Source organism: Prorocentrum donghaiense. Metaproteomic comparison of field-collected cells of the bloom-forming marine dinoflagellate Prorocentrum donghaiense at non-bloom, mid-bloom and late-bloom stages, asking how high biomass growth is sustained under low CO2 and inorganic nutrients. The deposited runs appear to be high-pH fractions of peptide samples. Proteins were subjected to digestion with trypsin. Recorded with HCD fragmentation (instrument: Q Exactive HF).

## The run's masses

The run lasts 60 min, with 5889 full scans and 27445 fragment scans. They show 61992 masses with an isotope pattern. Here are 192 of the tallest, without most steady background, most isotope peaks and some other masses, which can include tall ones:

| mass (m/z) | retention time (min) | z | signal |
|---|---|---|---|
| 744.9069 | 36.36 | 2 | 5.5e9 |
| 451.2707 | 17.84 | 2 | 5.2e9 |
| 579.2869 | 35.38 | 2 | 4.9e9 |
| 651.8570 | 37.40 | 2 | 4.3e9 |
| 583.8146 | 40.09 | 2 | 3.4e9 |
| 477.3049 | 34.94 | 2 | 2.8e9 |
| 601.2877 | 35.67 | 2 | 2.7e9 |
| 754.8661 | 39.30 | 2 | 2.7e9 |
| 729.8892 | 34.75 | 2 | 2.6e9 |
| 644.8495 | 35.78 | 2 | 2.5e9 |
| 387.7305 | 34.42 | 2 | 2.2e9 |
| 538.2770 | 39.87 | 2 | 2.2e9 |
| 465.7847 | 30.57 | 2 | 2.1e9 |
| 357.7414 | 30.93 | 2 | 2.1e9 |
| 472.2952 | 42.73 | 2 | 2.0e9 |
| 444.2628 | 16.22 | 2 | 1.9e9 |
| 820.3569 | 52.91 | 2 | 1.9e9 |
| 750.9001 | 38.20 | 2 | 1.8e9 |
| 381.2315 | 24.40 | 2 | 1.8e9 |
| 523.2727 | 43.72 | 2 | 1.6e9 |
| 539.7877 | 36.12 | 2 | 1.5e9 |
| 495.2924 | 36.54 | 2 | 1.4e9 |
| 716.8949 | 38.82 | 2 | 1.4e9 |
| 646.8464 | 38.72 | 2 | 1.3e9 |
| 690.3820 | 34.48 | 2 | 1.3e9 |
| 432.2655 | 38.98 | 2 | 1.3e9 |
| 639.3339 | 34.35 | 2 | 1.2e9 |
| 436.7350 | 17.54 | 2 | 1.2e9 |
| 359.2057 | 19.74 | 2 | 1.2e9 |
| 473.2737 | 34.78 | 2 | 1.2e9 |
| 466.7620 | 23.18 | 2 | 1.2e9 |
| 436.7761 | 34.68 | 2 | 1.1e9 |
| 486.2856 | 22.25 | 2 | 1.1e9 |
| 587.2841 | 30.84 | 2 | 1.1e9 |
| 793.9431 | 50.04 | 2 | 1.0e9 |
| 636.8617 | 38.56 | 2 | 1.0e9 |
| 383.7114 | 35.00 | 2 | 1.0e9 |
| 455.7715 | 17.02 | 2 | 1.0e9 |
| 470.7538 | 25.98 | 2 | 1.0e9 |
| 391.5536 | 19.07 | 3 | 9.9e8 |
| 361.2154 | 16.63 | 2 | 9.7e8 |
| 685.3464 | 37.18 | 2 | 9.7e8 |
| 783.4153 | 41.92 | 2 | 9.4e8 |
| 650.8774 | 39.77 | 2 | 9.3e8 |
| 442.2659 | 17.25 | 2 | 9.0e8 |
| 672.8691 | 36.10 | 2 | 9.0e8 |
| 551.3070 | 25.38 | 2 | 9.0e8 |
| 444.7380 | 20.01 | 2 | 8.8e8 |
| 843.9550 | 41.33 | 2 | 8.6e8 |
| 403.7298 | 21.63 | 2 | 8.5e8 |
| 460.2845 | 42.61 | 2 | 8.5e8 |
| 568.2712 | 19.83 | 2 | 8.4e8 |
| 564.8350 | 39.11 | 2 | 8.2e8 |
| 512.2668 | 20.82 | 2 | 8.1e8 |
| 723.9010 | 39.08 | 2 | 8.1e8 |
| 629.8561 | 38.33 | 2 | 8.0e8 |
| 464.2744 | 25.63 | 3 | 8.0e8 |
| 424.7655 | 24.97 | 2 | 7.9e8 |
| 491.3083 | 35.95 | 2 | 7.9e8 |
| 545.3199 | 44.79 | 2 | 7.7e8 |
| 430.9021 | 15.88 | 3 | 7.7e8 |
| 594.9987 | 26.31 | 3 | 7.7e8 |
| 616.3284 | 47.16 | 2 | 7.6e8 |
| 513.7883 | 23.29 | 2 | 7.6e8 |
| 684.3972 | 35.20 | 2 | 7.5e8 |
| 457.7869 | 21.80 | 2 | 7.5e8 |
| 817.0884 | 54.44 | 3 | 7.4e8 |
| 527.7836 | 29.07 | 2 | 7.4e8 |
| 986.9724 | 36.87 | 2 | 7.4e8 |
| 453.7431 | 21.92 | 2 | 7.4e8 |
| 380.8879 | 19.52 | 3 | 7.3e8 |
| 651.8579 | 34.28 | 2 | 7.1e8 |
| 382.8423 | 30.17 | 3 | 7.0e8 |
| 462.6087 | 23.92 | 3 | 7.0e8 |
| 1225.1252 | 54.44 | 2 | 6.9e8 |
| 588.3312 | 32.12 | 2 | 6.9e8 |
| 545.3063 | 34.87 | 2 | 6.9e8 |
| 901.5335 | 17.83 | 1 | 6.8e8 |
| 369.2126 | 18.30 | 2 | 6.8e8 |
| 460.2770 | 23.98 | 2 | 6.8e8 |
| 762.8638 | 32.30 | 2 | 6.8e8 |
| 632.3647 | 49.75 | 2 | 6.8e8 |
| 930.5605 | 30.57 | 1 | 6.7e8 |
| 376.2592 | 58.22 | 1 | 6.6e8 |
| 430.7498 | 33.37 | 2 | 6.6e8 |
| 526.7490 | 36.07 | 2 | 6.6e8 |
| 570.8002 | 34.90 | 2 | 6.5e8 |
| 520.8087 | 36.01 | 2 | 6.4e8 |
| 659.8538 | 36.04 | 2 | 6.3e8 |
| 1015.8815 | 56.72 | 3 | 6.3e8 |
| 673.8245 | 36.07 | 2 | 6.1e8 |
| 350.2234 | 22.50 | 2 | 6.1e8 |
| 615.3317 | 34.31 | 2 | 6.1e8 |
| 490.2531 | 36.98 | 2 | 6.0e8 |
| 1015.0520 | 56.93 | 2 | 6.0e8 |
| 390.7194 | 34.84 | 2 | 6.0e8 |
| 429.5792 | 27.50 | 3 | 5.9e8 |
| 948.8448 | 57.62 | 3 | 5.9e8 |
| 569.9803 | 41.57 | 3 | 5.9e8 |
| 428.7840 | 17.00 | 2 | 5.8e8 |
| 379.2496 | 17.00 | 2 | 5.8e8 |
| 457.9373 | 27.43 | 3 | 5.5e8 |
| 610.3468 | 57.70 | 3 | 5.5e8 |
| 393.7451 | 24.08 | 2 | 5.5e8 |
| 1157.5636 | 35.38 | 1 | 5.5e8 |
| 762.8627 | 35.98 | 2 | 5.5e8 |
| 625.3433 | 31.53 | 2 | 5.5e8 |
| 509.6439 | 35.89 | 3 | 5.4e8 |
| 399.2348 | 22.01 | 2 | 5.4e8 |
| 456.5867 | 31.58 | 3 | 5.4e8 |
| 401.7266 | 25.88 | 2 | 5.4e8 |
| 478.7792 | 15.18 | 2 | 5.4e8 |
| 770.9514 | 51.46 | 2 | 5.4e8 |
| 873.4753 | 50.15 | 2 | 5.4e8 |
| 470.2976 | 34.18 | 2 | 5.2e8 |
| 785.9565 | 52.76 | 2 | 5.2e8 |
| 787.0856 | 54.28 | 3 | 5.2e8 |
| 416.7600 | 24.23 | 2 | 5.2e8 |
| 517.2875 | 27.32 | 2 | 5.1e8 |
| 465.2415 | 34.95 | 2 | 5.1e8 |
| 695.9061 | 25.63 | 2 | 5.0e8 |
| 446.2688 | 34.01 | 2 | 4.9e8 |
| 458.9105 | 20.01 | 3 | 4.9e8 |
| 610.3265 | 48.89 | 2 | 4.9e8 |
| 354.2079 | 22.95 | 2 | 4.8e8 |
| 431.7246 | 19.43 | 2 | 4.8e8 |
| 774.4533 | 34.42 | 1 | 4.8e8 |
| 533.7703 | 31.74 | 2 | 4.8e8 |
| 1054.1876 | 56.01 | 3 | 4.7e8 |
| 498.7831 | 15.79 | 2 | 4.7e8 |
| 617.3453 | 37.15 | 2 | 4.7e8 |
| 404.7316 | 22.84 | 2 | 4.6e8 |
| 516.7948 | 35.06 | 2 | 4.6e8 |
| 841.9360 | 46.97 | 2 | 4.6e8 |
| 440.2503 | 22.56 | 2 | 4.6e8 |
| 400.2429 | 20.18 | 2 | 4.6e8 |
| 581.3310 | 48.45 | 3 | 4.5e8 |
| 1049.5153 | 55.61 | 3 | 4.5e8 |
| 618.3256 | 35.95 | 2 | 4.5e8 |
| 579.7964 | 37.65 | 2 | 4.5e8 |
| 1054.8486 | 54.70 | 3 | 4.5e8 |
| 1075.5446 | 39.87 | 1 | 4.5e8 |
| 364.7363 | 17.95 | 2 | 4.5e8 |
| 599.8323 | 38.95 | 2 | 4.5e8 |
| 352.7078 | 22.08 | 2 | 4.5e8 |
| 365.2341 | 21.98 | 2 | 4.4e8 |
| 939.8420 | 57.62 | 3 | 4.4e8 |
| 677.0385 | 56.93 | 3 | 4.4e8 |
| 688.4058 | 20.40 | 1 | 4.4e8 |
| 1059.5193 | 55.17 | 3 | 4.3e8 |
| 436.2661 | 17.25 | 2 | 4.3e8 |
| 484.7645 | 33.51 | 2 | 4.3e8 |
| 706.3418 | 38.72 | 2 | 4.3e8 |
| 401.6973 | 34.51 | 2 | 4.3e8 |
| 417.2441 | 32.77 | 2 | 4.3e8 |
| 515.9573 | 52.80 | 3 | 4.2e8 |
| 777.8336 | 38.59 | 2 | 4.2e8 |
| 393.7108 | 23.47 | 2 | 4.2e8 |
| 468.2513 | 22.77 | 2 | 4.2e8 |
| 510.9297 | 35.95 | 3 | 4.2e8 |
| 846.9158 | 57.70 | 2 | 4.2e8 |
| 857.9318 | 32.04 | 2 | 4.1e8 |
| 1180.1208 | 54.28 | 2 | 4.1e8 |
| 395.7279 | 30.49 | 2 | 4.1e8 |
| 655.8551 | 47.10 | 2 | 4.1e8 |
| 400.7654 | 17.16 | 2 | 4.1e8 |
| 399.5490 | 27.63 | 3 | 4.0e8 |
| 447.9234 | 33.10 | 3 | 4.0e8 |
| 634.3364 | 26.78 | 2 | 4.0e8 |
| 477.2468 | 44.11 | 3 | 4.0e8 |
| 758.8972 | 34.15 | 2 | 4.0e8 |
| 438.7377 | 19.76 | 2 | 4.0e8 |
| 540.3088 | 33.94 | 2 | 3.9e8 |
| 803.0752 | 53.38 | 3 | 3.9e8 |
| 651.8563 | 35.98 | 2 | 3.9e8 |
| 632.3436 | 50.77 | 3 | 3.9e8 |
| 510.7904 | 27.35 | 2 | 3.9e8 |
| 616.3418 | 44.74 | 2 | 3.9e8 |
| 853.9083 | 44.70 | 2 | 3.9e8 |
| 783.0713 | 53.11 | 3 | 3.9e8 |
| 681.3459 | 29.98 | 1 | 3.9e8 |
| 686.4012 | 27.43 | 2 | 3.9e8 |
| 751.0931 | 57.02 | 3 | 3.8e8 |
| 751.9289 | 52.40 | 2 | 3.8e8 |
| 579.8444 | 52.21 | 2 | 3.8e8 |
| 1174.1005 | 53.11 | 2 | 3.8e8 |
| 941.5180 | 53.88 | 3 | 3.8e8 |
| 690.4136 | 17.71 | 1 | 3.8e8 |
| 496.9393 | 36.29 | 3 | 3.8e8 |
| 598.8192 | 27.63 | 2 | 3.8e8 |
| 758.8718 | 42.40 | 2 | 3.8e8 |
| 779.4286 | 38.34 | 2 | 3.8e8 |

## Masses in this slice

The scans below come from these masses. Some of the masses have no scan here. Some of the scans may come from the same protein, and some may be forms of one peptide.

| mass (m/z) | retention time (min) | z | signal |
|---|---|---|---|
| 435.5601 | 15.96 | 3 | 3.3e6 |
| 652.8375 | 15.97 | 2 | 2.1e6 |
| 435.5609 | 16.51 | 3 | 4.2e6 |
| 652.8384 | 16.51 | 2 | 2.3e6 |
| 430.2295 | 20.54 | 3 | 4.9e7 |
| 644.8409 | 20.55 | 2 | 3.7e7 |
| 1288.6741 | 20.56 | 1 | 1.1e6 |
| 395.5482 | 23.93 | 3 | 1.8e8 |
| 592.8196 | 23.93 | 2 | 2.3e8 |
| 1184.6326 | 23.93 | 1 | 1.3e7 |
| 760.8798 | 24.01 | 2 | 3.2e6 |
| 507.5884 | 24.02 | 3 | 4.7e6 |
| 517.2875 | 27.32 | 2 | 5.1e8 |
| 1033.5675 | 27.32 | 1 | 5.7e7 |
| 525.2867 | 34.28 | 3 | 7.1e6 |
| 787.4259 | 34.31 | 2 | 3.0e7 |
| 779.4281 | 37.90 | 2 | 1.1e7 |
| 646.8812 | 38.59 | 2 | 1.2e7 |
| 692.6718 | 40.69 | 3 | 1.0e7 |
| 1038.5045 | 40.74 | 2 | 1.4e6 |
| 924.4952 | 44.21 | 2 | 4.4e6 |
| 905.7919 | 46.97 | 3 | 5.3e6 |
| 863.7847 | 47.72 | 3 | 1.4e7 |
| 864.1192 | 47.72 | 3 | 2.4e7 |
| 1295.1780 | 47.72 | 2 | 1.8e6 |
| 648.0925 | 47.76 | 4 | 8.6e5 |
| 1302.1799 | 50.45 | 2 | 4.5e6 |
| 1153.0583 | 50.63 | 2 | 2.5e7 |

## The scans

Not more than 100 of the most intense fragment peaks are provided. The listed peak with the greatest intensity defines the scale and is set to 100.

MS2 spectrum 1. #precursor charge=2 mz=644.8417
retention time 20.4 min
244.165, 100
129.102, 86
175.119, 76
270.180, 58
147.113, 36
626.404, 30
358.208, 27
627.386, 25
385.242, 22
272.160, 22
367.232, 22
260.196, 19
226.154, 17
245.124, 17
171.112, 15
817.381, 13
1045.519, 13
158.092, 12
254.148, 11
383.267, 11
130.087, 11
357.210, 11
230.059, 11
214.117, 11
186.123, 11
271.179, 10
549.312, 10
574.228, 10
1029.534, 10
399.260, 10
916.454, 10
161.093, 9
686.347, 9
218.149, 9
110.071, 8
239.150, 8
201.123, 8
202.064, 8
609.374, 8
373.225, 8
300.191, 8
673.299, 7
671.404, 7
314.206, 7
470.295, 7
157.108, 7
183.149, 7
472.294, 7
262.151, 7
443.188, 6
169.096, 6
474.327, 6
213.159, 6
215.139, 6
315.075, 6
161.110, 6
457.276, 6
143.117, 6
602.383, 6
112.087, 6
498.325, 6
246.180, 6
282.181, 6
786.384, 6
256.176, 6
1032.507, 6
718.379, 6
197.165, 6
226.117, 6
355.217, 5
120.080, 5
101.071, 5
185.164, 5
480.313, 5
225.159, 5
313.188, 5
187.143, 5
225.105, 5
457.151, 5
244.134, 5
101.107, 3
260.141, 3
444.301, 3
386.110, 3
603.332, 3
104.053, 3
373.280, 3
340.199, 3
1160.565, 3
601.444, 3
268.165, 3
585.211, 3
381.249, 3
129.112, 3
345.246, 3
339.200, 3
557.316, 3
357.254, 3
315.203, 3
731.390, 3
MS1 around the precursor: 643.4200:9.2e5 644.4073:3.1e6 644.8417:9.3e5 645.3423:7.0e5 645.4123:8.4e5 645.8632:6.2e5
Proposed peptide: KMIVMGAQADPK
Reliability: 99%
Peak labels:
- 101.071: immonium Q
- 101.107: a1
- 104.053: immonium M
- 129.102: y1-18
- 130.087: y1-17
- 147.113: y1
- 226.154: y2-18
- 244.165: y2
- 260.141: b2
- 355.217: b3-18
- 373.225: b3
- 444.301: a4
- 472.294: b4
- 603.332: b5
- 686.347: y7
- 731.390: b7
- 817.381: y8
- 916.454: y9
- 1029.534: y10
- 1045.519: b10
- 1160.565: y11

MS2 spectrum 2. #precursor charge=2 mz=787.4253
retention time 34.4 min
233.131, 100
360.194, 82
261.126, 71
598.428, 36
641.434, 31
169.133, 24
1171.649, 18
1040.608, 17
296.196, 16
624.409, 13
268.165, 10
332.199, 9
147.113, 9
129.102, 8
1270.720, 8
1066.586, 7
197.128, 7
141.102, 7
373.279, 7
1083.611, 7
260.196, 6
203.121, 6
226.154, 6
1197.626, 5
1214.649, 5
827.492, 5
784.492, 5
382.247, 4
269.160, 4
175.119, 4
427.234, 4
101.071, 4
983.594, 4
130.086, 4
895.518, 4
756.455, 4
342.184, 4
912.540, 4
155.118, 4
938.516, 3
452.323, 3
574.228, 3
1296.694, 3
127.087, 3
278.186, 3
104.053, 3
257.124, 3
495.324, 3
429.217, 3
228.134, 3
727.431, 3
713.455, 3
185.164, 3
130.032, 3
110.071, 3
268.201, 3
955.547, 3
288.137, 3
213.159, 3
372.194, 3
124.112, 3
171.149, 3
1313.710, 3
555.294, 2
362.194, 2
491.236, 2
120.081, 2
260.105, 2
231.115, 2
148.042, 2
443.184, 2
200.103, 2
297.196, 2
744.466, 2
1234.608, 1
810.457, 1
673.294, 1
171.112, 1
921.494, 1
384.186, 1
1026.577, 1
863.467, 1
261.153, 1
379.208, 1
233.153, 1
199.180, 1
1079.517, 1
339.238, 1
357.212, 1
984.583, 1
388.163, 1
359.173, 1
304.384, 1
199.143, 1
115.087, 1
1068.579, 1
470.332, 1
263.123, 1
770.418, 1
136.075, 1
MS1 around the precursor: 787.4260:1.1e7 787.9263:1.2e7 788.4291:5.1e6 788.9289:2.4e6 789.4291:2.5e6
Proposed peptide: M(ox)IVMGAQADPK(carb)LLK
Reliability: 90%
Peak labels:
- 101.071: immonium Q
- 104.053: immonium M
- 129.102: y1-18
- 130.086: y1-17
- 147.113: y1
- 185.164: int. IV-28
- 197.128: b2-64
- 200.103: int. AQ
- 203.121: int. VM-28
- 213.159: int. IV
- 231.115: int. VM
- 233.131: a2
- 257.124: int. GAQ
- 260.105: int. MGA
- 260.196: y2
- 261.126: b2
- 269.160: int. PK(carb)
- 288.137: int. VMG
- 296.196: b3-64
- 332.199: a3
- 342.184: b3-18
- 359.173: int. VMGA
- 360.194: b3
- 373.279: y3
- 384.186: int. DPK(carb)
- 388.163: int. MGAQ
- 427.234: b4-64
- 491.236: b4
- 495.324: int. PK(carb)LL
- 555.294: b6-64
- 624.409: y5-17
- 641.434: y5
- 756.455: y6
- 810.457: y7-17
- 827.492: y7
- 938.516: y8-17
- 955.547: y8
- 1026.577: y9
- 1066.586: y10-17
- 1083.611: y10
- 1197.626: y11-17
- 1214.649: y11
- 1296.694: y12-17
- 1313.710: y12

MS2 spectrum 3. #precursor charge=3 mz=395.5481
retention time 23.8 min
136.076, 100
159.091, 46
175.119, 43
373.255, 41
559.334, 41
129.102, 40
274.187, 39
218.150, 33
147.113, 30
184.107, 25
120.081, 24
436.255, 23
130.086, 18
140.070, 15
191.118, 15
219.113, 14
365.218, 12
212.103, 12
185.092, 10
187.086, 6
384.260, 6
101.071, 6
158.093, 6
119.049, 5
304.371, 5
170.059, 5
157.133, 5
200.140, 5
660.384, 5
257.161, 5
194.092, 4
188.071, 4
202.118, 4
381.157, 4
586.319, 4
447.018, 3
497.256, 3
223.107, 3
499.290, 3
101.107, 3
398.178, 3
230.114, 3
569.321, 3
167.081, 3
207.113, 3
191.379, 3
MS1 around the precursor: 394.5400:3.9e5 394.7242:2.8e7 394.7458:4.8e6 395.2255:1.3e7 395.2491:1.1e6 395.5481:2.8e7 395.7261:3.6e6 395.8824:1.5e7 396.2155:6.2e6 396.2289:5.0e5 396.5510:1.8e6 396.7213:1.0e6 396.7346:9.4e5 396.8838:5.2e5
Proposed peptide: KLAADSYAFAK
Reliability: 99%
Peak labels:
- 101.107: a1
- 120.081: immonium F
- 129.102: y1-18
- 130.086: y1-17
- 136.076: immonium Y
- 147.113: y1
- 200.140: y2-18
- 218.150: y2
- 365.218: y3
- 384.260: b4
- 436.255: y4
- 499.290: b5
- 586.319: b6

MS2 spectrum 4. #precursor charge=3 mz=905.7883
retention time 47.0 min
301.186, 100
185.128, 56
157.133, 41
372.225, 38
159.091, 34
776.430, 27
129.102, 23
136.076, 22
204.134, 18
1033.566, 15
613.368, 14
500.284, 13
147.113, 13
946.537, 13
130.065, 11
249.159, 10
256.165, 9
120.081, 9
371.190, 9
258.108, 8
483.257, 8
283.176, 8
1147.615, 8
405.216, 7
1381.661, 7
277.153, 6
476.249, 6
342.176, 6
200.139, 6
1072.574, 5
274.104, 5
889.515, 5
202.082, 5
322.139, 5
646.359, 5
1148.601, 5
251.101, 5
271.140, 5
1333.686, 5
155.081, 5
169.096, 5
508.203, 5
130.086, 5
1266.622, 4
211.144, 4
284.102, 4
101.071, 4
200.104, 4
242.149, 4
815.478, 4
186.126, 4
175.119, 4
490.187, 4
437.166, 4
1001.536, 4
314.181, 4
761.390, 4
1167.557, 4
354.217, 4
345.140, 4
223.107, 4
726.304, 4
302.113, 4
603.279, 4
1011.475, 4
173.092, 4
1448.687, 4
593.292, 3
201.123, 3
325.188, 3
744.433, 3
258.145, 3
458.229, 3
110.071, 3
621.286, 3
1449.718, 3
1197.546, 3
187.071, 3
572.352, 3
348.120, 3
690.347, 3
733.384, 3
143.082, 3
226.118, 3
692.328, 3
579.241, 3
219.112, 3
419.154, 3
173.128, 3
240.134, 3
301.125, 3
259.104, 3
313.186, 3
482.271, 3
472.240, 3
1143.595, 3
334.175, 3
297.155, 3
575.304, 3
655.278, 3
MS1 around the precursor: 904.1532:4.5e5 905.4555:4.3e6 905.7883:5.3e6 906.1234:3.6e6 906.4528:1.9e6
Proposed peptide: LAADSYAFAKEVDWNSGIYLQAPGK at M+1
Reliability: 99%
Peak labels:
- 101.071: immonium Q
- 120.081: immonium F
- 129.102: y1-18
- 130.086: y1-17
- 136.076: immonium Y
- 143.082: int. AA
- 147.113: y1
- 155.081: int. PG
- 157.133: a2
- 159.091: immonium W
- 169.096: int. AP
- 185.128: b2
- 187.071: int. AD
- 200.104: int. QA
- 200.139: int. AK
- 202.082: int. NS
- 204.134: y2
- 219.112: int. AF
- 223.107: int. SY-28
- 226.118: int. APG
- 240.134: int. KE-18
- 242.149: int. LQ
- 249.159: int. IY-28
- 251.101: int. SY
- 256.165: b3
- 258.108: int. AAD
- 258.145: int. KE
- 259.104: int. NSG
- 274.104: int. ADS
- 277.153: int. IY
- 283.176: y3-18
- 297.155: int. QAP
- 301.186: y3
- 302.113: int. DW
- 313.186: int. LQA
- 322.139: int. SYA
- 334.175: int. GIY
- 345.140: int. AADS
- 371.190: b4
- 372.225: y4
- 405.216: int. YLQ
- 437.166: int. ADSY
- 458.229: b5
- 472.240: int. KEVD
- 476.249: int. FAKE
- 483.257: y5-17
- 500.284: y5
- 593.292: a6
- 603.279: b6-18
- 613.368: y6
- 621.286: b6
- 692.328: b7
- 776.430: y7
- 889.515: y8
- 946.537: y9
- 1033.566: y10
- 1147.615: y11
- 1167.557: b11
- 1266.622: b12
- 1333.686: y12
- 1381.661: b13

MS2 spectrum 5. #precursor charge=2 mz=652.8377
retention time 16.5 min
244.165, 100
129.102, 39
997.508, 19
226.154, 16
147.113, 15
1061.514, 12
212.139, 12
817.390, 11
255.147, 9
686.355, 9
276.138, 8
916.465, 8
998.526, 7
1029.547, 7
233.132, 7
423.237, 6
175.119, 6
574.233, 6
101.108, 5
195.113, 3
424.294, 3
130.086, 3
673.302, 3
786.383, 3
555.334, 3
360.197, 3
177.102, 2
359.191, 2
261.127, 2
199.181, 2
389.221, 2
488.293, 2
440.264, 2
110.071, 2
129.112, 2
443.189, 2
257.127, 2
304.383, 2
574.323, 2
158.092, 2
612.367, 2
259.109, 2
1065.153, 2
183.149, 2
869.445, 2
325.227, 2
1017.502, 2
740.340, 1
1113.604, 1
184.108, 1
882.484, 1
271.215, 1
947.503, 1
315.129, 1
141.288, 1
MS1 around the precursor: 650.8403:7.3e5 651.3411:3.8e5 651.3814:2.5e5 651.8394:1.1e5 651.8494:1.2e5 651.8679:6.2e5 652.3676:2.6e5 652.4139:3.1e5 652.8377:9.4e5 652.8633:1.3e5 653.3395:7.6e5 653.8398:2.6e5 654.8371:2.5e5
Relative to scan 1, the neutral mass is about 15.99 Da heavier. Shared peaks include that scan's y1, y2, y7, y8, y9 and y10. Moved by the same mass: that scan's b2 to 276.138, b3 to 389.221, b4 to 488.293, b10 to 1061.514.
Proposed peptide: KM(ox)IVMGAQADPK
Reliability: 99%
Peak labels:
- 101.108: a1
- 129.102: y1-18
- 130.086: y1-17
- 147.113: y1
- 212.139: b2-64
- 226.154: y2-18
- 233.132: int. M(ox)I-28
- 244.165: y2
- 257.127: int. GAQ
- 259.109: b2-17
- 261.127: int. M(ox)I
- 276.138: b2
- 315.129: int. QAD
- 325.227: b3-64
- 359.191: y3
- 360.197: int. M(ox)IV
- 389.221: b3
- 424.294: b4-64
- 488.293: b4
- 555.334: b5-64
- 686.355: y7
- 817.390: y8
- 882.484: b9-64
- 916.465: y9
- 1029.547: y10
- 1061.514: b10

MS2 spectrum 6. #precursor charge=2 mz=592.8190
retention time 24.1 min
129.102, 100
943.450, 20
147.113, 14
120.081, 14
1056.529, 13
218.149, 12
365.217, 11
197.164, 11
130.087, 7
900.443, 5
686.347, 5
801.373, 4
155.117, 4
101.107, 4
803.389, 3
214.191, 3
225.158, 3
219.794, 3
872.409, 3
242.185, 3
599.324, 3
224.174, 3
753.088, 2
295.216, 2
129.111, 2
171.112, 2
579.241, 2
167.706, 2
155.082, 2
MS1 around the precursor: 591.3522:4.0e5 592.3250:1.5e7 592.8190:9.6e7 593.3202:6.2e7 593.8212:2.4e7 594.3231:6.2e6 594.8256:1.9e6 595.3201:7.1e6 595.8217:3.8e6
Same neutral mass as scan 3, in a different charge state and at about the same time. Recurring here: that scan's y1, y2 and y3.
Proposed peptide: KLAADSYAFAK
Reliability: 99%
Peak labels:
- 101.107: a1
- 120.081: immonium F
- 129.102: y1-18
- 130.087: y1-17
- 147.113: y1
- 214.191: a2
- 218.149: y2
- 224.174: b2-18
- 225.158: b2-17
- 242.185: b2
- 295.216: b3-18
- 365.217: y3
- 599.324: y5
- 686.347: y6
- 801.373: y7
- 803.389: b8-17
- 872.409: y8
- 943.450: y9
- 1056.529: y10

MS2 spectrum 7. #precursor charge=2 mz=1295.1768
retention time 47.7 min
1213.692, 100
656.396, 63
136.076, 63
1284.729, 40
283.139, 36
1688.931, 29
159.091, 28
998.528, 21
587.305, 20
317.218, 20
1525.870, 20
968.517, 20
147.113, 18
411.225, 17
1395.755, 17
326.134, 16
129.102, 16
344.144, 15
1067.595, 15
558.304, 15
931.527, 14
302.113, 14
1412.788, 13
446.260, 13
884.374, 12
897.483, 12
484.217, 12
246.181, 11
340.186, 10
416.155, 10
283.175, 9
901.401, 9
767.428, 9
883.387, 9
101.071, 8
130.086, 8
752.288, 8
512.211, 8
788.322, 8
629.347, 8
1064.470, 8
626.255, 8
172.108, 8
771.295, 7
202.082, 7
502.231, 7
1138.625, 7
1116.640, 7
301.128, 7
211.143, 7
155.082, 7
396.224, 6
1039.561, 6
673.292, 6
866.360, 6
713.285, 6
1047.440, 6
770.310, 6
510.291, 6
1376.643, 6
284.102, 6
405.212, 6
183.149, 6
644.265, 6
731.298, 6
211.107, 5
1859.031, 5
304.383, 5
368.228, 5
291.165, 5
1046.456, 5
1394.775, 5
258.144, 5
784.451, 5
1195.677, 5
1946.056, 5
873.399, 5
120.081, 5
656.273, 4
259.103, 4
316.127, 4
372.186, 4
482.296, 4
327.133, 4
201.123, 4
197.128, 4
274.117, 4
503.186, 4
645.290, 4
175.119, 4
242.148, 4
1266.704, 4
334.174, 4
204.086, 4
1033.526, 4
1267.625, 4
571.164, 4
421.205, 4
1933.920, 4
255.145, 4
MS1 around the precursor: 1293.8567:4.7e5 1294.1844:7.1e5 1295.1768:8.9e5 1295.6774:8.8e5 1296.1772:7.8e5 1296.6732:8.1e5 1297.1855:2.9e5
Proposed peptide: EVDWNSGIYLQAPGKFQPLEAVK
Reliability: 99%
Peak labels:
- 101.071: immonium Q
- 120.081: immonium F
- 129.102: y1-18
- 130.086: y1-17
- 136.076: immonium Y
- 147.113: y1
- 155.082: int. PG
- 159.091: immonium W
- 183.149: int. PL-28
- 201.123: a2
- 202.082: int. NS
- 211.107: b2-18
- 211.143: int. PL
- 242.148: int. LQ
- 246.181: y2
- 258.144: int. SGI
- 259.103: int. NSG
- 274.117: int. DW-28
- 283.175: int. PGK
- 301.128: int. WN
- 302.113: int. DW
- 317.218: y3
- 326.134: b3-18
- 334.174: int. GIY
- 340.186: int. PLE
- 344.144: b3
- 372.186: int. NSGI
- 405.212: int. YLQ
- 411.225: int. PLEA
- 416.155: int. DWN
- 421.205: int. SGIY
- 446.260: y4
- 503.186: int. DWNS
- 510.291: int. PLEAV
- 512.211: b4-18
- 558.304: int. PGKFQ
- 626.255: b5-18
- 644.265: b5
- 656.396: y6
- 713.285: b6-18
- 731.298: b6
- 767.428: y7-17
- 770.310: b7-18
- 771.295: b7-17
- 784.451: y7
- 788.322: b7
- 883.387: b8-18
- 884.374: b8-17
- 901.401: b8
- 931.527: y8
- 1046.456: b9-18
- 1047.440: b9-17
- 1064.470: b9
- 1116.640: y10
- 1195.677: y11-18
- 1213.692: y11
- 1284.729: y12
- 1376.643: b12
- 1394.775: y13-18
- 1395.755: y13-17
- 1412.788: y13
- 1525.870: y14
- 1688.931: y15
- 1859.031: y17
- 1946.056: y18

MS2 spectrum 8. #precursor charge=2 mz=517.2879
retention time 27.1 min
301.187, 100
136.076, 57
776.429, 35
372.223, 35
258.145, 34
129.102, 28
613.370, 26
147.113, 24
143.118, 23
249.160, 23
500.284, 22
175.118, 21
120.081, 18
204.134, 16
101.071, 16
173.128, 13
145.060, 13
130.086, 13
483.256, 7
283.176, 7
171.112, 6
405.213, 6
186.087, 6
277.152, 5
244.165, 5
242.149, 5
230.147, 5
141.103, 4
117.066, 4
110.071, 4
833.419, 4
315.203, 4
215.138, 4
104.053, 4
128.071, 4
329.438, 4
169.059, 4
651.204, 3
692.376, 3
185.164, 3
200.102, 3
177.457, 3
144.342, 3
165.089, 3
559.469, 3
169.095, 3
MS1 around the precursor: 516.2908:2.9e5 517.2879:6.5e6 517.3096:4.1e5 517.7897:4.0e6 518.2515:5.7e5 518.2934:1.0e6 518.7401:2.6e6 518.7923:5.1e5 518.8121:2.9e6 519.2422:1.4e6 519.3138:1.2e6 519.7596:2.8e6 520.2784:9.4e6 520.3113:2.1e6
Proposed peptide: SGIYLQAPGK
Reliability: 99%
Peak labels:
- 101.071: immonium Q
- 117.066: a2
- 129.102: y1-18
- 130.086: y1-17
- 136.076: immonium Y
- 141.103: int. AP-28
- 143.118: int. GI-28
- 145.060: b2
- 147.113: y1
- 169.095: int. AP
- 171.112: int. GI
- 200.102: int. QA
- 204.134: y2
- 230.147: a3
- 242.149: int. LQ
- 249.160: int. IY-28
- 258.145: b3
- 277.152: int. IY
- 283.176: y3-18
- 301.187: y3
- 372.223: y4
- 405.213: int. YLQ
- 483.256: y5-17
- 500.284: y5
- 613.370: y6
- 776.429: y7

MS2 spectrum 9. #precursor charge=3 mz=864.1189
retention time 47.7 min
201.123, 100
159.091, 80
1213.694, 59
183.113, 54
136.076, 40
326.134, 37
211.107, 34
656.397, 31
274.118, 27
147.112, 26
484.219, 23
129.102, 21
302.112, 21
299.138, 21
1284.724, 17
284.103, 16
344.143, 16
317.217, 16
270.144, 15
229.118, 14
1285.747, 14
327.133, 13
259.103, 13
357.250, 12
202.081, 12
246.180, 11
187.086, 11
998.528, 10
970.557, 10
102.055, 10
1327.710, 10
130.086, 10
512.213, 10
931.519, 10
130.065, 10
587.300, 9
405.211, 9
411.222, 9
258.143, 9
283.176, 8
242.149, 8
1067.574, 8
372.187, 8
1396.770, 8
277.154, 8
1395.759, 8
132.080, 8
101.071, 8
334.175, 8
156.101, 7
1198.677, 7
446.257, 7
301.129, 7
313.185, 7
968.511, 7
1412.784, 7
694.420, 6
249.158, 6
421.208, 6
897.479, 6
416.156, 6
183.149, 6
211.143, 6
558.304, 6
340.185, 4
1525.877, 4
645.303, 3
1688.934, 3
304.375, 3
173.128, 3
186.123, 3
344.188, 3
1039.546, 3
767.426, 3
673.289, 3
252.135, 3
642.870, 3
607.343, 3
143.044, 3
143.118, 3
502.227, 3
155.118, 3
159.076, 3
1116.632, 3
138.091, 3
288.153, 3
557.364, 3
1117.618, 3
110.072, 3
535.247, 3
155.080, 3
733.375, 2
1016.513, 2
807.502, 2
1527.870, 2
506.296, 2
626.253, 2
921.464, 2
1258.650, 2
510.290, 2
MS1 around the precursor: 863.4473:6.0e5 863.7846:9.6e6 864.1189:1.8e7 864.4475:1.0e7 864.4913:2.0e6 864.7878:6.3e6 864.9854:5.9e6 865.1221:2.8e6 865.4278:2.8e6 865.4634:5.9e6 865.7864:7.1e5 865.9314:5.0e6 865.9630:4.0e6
Proposed peptide: EVDWNSGIYLQAPGKFQPLEAVK at M+1
Reliability: 99%
Peak labels:
- 101.071: immonium Q
- 102.055: a1
- 129.102: y1-18
- 130.086: y1-17
- 136.076: immonium Y
- 147.112: y1
- 155.080: int. PG
- 159.091: immonium W
- 183.149: int. PL-28
- 186.123: int. GK
- 201.123: a2
- 202.081: int. NS
- 211.107: b2-18
- 211.143: int. PL
- 229.118: b2
- 242.149: int. LQ
- 246.180: y2
- 249.158: int. IY-28
- 258.143: int. SGI
- 259.103: int. NSG
- 274.118: int. DW-28
- 277.154: int. IY
- 283.176: int. PGK
- 301.129: int. WN
- 302.112: int. DW
- 313.185: int. LQA
- 317.217: y3
- 326.134: b3-18
- 334.175: int. GIY
- 340.185: int. PLE
- 344.143: b3
- 372.187: int. NSGI
- 405.211: int. YLQ
- 411.222: int. PLEA
- 416.156: int. DWN
- 421.208: int. SGIY
- 446.257: y4
- 510.290: int. PLEAV
- 512.213: b4-18
- 558.304: int. PGKFQ
- 607.343: y11(2+)
- 626.253: b5-18
- 642.870: y12(2+)
- 656.397: y6
- 767.426: y7-17
- 931.519: y8
- 1116.632: y10
- 1213.694: y11
- 1284.724: y12
- 1395.759: y13-17
- 1396.770: y13-17 isotope
- 1412.784: y13
- 1525.877: y14
- 1688.934: y15

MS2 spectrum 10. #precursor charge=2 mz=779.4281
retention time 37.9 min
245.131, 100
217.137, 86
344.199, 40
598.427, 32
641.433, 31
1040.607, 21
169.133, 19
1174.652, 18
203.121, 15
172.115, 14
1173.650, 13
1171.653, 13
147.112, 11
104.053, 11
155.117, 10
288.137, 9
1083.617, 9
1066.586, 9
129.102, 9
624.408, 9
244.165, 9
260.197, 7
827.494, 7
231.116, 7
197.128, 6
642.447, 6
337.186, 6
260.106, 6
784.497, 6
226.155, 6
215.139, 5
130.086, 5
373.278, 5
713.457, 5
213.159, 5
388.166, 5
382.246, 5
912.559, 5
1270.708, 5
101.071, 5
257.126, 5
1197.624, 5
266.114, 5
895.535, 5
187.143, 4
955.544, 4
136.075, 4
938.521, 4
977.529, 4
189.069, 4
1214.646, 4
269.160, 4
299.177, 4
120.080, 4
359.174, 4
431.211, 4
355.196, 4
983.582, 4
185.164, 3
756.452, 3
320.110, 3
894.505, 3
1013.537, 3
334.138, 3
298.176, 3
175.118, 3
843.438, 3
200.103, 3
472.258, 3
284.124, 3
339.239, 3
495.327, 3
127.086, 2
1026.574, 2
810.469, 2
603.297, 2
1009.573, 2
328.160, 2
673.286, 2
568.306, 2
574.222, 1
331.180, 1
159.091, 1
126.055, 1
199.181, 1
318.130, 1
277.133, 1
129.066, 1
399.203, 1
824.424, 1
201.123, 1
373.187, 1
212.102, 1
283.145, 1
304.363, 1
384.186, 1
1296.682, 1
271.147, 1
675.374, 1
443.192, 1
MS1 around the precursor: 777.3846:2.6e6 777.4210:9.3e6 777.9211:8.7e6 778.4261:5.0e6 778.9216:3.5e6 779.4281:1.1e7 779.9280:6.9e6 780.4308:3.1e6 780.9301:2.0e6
Against scan 2, this peptide measures about 15.99 Da lighter. Recurring here: that scan's y3, y5, y6, y7, y8, y9, y10 and y11. Moved by the same mass: that scan's b2 to 245.131, b3 to 344.199.
Proposed peptide: MIVMGAQADPK(carb)LLK
Reliability: 90%
Peak labels:
- 101.071: immonium Q
- 104.053: immonium M
- 129.066: int. GA
- 129.102: y1-18
- 130.086: y1-17
- 147.112: y1
- 185.164: int. IV-28
- 189.069: int. MG
- 200.103: int. AQ
- 203.121: int. VM-28
- 213.159: int. IV
- 217.137: a2
- 231.116: int. VM
- 245.131: b2
- 257.126: int. GAQ
- 260.106: int. MGA
- 260.197: y2
- 269.160: int. PK(carb)
- 284.124: int. ADP
- 288.137: int. VMG
- 328.160: int. GAQA
- 344.199: b3
- 359.174: int. VMGA
- 373.278: y3
- 382.246: int. PK(carb)L
- 384.186: int. DPK(carb)
- 388.166: int. MGAQ
- 495.327: int. PK(carb)LL
- 603.297: b6
- 624.408: y5-17
- 641.433: y5
- 756.452: y6
- 810.469: y7-17
- 827.494: y7
- 938.521: y8-17
- 955.544: y8
- 1009.573: y9-17
- 1026.574: y9
- 1066.586: y10-17
- 1083.617: y10
- 1197.624: y11-17
- 1214.646: y11
- 1296.682: y12-17

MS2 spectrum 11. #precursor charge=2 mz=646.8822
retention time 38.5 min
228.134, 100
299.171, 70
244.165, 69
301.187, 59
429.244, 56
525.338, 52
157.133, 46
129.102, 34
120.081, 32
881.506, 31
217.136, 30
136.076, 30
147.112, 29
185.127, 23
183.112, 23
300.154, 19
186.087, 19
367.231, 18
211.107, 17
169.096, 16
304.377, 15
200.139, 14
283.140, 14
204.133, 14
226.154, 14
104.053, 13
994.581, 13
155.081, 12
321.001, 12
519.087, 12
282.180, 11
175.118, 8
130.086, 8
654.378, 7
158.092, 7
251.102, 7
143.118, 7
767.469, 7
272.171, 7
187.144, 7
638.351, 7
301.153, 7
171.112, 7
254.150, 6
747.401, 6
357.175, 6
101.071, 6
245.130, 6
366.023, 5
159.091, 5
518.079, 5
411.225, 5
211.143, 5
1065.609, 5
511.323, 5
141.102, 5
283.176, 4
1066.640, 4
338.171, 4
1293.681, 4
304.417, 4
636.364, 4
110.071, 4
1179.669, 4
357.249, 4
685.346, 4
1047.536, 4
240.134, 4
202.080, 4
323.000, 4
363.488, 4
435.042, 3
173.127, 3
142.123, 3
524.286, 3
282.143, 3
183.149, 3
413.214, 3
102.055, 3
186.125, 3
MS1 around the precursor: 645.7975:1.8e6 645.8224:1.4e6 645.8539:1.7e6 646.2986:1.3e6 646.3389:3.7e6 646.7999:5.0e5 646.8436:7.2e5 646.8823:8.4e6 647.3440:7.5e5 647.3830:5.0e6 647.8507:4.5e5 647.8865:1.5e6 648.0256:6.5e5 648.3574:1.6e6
Proposed peptide: INALNLEPALPK
Reliability: 99%
Peak labels:
- 102.055: immonium E
- 129.102: y1-18
- 130.086: y1-17
- 147.112: y1
- 200.139: a2
- 211.107: b2-17
- 226.154: y2-18
- 228.134: b2
- 244.165: y2
- 282.143: b3-17
- 282.180: int. PAL
- 299.171: b3
- 357.175: int. NLE
- 357.249: y3
- 411.225: int. LEPA
- 413.214: int. NALN
- 525.338: y5
- 636.364: y6-18
- 654.378: y6
- 767.469: y7
- 881.506: y8
- 1179.669: y11

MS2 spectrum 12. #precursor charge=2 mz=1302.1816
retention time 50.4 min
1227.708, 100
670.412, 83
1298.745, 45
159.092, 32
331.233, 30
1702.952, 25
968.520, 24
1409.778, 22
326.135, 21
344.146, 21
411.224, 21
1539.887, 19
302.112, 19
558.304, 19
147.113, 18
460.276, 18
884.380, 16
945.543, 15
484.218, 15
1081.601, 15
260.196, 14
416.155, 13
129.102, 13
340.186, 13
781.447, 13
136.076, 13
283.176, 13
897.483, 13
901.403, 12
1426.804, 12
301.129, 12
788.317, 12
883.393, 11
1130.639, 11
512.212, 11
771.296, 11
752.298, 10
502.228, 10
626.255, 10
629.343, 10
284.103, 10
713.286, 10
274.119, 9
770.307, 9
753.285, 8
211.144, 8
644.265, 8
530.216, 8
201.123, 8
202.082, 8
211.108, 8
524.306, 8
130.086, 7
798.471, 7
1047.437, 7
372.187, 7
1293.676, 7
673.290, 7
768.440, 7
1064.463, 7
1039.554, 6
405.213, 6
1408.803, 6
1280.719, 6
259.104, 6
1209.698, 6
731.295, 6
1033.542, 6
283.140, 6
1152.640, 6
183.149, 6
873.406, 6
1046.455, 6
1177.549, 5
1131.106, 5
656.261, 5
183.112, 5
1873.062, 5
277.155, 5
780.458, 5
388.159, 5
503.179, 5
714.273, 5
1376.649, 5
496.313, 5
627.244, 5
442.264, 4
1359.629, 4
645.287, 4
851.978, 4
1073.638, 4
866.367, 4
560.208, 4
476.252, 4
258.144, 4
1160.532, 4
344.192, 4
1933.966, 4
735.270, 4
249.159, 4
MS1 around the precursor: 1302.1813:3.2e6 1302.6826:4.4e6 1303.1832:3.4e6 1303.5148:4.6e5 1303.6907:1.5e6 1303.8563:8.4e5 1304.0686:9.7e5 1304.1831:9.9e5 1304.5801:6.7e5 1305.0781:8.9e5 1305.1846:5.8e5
Proposed peptide: unknown

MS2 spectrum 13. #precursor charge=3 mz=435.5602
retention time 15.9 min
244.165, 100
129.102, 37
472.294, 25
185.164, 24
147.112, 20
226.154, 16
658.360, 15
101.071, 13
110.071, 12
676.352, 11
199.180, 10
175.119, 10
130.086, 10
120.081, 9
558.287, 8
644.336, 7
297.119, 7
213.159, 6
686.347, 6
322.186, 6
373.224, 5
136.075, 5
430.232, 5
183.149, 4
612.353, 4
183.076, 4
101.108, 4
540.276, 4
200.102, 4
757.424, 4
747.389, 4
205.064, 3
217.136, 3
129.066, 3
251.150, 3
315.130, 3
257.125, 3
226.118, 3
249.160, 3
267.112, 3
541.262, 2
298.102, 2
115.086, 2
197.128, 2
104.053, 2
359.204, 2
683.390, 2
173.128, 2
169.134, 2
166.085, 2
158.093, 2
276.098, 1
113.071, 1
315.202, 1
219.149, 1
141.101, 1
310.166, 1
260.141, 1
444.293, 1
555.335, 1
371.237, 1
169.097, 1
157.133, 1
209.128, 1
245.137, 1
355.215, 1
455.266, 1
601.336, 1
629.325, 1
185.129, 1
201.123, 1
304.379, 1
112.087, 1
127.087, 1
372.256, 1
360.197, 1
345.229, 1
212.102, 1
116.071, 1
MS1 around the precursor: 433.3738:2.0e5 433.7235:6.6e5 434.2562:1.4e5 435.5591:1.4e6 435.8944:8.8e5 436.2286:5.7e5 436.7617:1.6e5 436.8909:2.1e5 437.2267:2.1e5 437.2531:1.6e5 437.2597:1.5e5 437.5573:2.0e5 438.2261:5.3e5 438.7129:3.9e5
The same neutral mass as scan 5, in a different charge state. A modification may sit on another residue here, which would move the fragments between the two sites. The peaks in common include scan 5's y1, y2 and y7.
Proposed peptide: KMIVM(ox)GAQADPK
Reliability: 99%
Peak labels:
- 101.071: immonium Q
- 101.108: a1
- 104.053: immonium M
- 129.066: int. GA
- 129.102: y1-18
- 130.086: y1-17
- 147.112: y1
- 185.164: int. IV-28
- 200.102: int. AQ
- 205.064: int. M(ox)G
- 213.159: int. IV
- 226.154: y2-18
- 244.165: y2
- 257.125: int. GAQ
- 260.141: b2
- 276.098: int. M(ox)GA
- 310.166: b5(2+)
- 315.130: int. QAD
- 345.229: a3
- 355.215: b3-18
- 360.197: int. IVM(ox)
- 373.224: b3
- 430.232: y4
- 455.266: b4-17
- 472.294: b4
- 540.276: y5-18
- 541.262: y5-17
- 555.335: b5-64
- 558.287: y5
- 612.353: b6-64
- 629.325: y6
- 676.352: b6
- 683.390: b7-64
- 686.347: y7
- 747.389: b7

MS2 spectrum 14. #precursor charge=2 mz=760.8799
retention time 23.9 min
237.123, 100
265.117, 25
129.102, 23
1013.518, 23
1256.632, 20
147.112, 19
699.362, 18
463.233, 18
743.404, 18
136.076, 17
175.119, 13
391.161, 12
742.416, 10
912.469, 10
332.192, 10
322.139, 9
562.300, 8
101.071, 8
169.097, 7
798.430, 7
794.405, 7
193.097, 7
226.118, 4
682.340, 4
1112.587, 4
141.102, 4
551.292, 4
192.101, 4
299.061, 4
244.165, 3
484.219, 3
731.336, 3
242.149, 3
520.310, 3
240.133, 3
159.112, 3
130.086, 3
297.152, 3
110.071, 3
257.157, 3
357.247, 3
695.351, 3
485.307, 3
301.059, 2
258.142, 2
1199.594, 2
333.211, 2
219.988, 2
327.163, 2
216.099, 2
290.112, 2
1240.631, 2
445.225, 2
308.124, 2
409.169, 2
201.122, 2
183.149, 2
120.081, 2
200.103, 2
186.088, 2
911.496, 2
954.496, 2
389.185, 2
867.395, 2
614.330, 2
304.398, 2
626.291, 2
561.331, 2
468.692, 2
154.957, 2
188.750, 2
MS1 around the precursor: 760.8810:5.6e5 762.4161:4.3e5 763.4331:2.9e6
Proposed peptide: TYGSVTNVHVMGQK
Reliability: 99%
Peak labels:
- 101.071: immonium Q
- 110.071: immonium H
- 129.102: y1-18
- 130.086: y1-17
- 136.076: immonium Y
- 147.112: y1
- 186.088: int. GQ
- 201.122: int. VT
- 216.099: int. TN
- 237.123: a2
- 258.142: y2-17
- 265.117: b2
- 290.112: int. YGS-18
- 308.124: int. YGS
- 322.139: b3
- 332.192: y3
- 391.161: b4-18
- 409.169: b4
- 445.225: y4-18
- 463.233: y4
- 562.300: y5
- 699.362: y6
- 798.430: y7
- 912.469: y8
- 1013.518: y9
- 1112.587: y10
- 1256.632: y12

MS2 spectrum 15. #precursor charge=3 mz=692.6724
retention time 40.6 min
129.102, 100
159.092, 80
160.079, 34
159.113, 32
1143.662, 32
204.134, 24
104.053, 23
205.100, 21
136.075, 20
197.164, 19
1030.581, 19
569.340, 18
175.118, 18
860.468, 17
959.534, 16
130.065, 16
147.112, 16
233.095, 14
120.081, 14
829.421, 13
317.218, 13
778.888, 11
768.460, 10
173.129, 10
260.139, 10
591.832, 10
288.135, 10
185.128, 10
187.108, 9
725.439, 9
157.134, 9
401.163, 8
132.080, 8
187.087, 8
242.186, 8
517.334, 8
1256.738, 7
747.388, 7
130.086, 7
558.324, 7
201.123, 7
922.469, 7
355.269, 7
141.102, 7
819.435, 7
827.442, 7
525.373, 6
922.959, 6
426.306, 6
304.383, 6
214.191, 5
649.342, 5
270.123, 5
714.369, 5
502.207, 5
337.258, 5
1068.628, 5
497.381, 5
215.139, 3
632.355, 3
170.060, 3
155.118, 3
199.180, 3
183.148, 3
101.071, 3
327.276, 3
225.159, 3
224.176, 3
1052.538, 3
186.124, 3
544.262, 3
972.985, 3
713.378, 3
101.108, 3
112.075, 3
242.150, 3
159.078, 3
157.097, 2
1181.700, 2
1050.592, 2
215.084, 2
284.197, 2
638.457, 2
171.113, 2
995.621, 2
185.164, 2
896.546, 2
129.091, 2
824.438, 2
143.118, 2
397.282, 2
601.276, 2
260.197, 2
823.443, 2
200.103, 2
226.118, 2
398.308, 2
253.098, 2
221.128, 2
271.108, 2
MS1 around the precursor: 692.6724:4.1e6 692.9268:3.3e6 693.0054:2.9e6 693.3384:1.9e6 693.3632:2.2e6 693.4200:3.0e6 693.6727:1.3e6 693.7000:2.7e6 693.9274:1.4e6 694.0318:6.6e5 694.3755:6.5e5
Proposed peptide: MTWTMQDITQDRPPLSR
Reliability: 99%
Peak labels:
- 101.071: immonium Q
- 104.053: immonium M
- 159.092: immonium W
- 175.118: y1
- 205.100: a2
- 215.084: b2-18
- 233.095: b2
- 401.163: b3-18
- 502.207: b4-18
- 569.340: y5
- 591.832: y10(2+)
- 649.342: y11(2+)
- 713.378: y12(2+)
- 725.439: y6
- 778.888: y13(2+)
- 823.443: y7-17
- 829.421: y14(2+)
- 922.469: y15(2+)
- 972.985: y16(2+)
- 1052.538: y9-17

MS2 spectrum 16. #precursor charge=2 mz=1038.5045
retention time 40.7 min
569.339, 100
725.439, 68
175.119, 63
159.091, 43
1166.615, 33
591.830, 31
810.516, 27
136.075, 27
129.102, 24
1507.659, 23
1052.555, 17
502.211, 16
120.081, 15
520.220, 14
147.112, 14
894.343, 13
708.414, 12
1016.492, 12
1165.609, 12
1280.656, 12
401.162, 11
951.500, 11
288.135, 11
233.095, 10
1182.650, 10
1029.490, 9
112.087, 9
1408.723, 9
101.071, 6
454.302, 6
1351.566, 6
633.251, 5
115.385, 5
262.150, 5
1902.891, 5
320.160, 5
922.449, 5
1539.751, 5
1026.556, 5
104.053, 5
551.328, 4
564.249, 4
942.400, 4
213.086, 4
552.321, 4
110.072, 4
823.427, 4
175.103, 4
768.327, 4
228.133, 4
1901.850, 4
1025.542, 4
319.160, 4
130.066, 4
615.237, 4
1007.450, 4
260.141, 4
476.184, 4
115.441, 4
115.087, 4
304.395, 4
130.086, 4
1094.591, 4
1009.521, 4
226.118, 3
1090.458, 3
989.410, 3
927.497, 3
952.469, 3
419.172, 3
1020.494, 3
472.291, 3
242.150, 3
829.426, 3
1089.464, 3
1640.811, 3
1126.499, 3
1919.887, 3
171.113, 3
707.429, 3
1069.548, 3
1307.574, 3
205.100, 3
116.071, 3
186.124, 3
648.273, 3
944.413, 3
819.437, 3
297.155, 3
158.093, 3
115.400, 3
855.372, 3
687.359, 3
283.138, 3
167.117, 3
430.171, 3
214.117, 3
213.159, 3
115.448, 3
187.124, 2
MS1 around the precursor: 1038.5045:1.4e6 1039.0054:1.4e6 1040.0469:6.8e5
Same neutral mass as scan 15, in a different charge state and at about the same time. The peaks in common include that scan's b2, y1, y5, y6, y10(2+), y14(2+) and y15(2+).
Proposed peptide: MTWTMQDITQDRPPLSR
Reliability: 99%
Peak labels:
- 101.071: immonium Q
- 104.053: immonium M
- 112.087: immonium R-17
- 158.093: y1-17
- 159.091: immonium W
- 175.119: y1
- 205.100: a2
- 233.095: b2
- 262.150: y2
- 288.135: int. TW
- 401.162: b3-18
- 419.172: b3
- 472.291: y4
- 502.211: b4-18
- 520.220: b4
- 551.328: y5-18
- 552.321: y5-17
- 569.339: y5
- 591.830: y10(2+)
- 633.251: b5-18
- 707.429: y6-18
- 708.414: y6-17
- 725.439: y6
- 823.427: y7-17
- 829.426: y14(2+)
- 894.343: b7
- 922.449: y15(2+)
- 951.500: y8-17
- 989.410: b8-18
- 1029.490: precursor-18(2+)
- 1052.555: y9-17
- 1090.458: b9-18
- 1182.650: y10
- 1280.656: y11-17
- 1351.566: b11
- 1408.723: y12-17
- 1507.659: b12
- 1539.751: y13-17
- 1640.811: y14-17

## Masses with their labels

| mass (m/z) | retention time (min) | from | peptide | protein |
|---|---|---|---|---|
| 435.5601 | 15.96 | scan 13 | KMIVM(ox)GAQADPK | PCP |
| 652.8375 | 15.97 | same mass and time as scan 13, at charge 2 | KMIVM(ox)GAQADPK | PCP |
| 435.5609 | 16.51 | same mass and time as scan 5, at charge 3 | KM(ox)IVMGAQADPK | PCP |
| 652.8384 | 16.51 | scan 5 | KM(ox)IVMGAQADPK | PCP |
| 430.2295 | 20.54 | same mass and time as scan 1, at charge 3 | KMIVMGAQADPK | PCP |
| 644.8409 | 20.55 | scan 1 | KMIVMGAQADPK | PCP |
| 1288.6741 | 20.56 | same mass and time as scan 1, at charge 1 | KMIVMGAQADPK | PCP |
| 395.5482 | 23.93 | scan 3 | KLAADSYAFAK | PCP |
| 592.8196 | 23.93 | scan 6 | KLAADSYAFAK | PCP |
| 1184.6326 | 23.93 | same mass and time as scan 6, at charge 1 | KLAADSYAFAK | PCP |
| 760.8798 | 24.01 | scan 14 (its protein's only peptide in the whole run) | TYGSVTNVHVMGQK | RRM domain-containing protein (A0ABN9U9F9) (rests on one peptide) |
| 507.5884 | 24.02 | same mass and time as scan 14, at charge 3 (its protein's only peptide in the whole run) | TYGSVTNVHVMGQK | RRM domain-containing protein (A0ABN9U9F9) (rests on one peptide) |
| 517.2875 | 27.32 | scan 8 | SGIYLQAPGK | PCP |
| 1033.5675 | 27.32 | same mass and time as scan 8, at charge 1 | SGIYLQAPGK | PCP |
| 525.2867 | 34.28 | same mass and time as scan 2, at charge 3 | M(ox)IVMGAQADPK(carb)LLK | PCP |
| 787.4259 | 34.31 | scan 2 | M(ox)IVMGAQADPK(carb)LLK | PCP |
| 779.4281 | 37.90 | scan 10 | MIVMGAQADPK(carb)LLK | PCP |
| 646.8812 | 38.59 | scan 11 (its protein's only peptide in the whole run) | INALNLEPALPK | Uncharacterized protein (A0ABN9XMY8) (rests on one peptide) |
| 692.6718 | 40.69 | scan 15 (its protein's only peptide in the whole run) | MTWTMQDITQDRPPLSR | Protochlorophyllide reductase (A0ABN9V5W5) (rests on one peptide) |
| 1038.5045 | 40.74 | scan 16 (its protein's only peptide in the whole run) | MTWTMQDITQDRPPLSR | Protochlorophyllide reductase (A0ABN9V5W5) (rests on one peptide) |
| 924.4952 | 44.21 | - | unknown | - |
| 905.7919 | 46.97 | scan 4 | LAADSYAFAKEVDWNSGIYLQAPGK at M+1 | PCP |
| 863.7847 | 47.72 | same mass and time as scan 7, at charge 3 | EVDWNSGIYLQAPGKFQPLEAVK | PCP |
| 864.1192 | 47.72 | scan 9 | EVDWNSGIYLQAPGKFQPLEAVK at M+1 | PCP |
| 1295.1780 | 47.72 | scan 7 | EVDWNSGIYLQAPGKFQPLEAVK | PCP |
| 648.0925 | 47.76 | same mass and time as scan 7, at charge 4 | EVDWNSGIYLQAPGKFQPLEAVK | PCP |
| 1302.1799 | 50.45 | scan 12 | unknown | - |
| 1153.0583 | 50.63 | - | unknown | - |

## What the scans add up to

- Scans 1, 2, 3, 4, 5, 6, 7, 8, 9, 10 and 13: 6 peptides of Peridinin-chlorophyll a-binding protein (PCP, A0A2U8YM09, Prorocentrum donghaiense). These scans cover residues 62-95 and 99-113 of its 365 residues.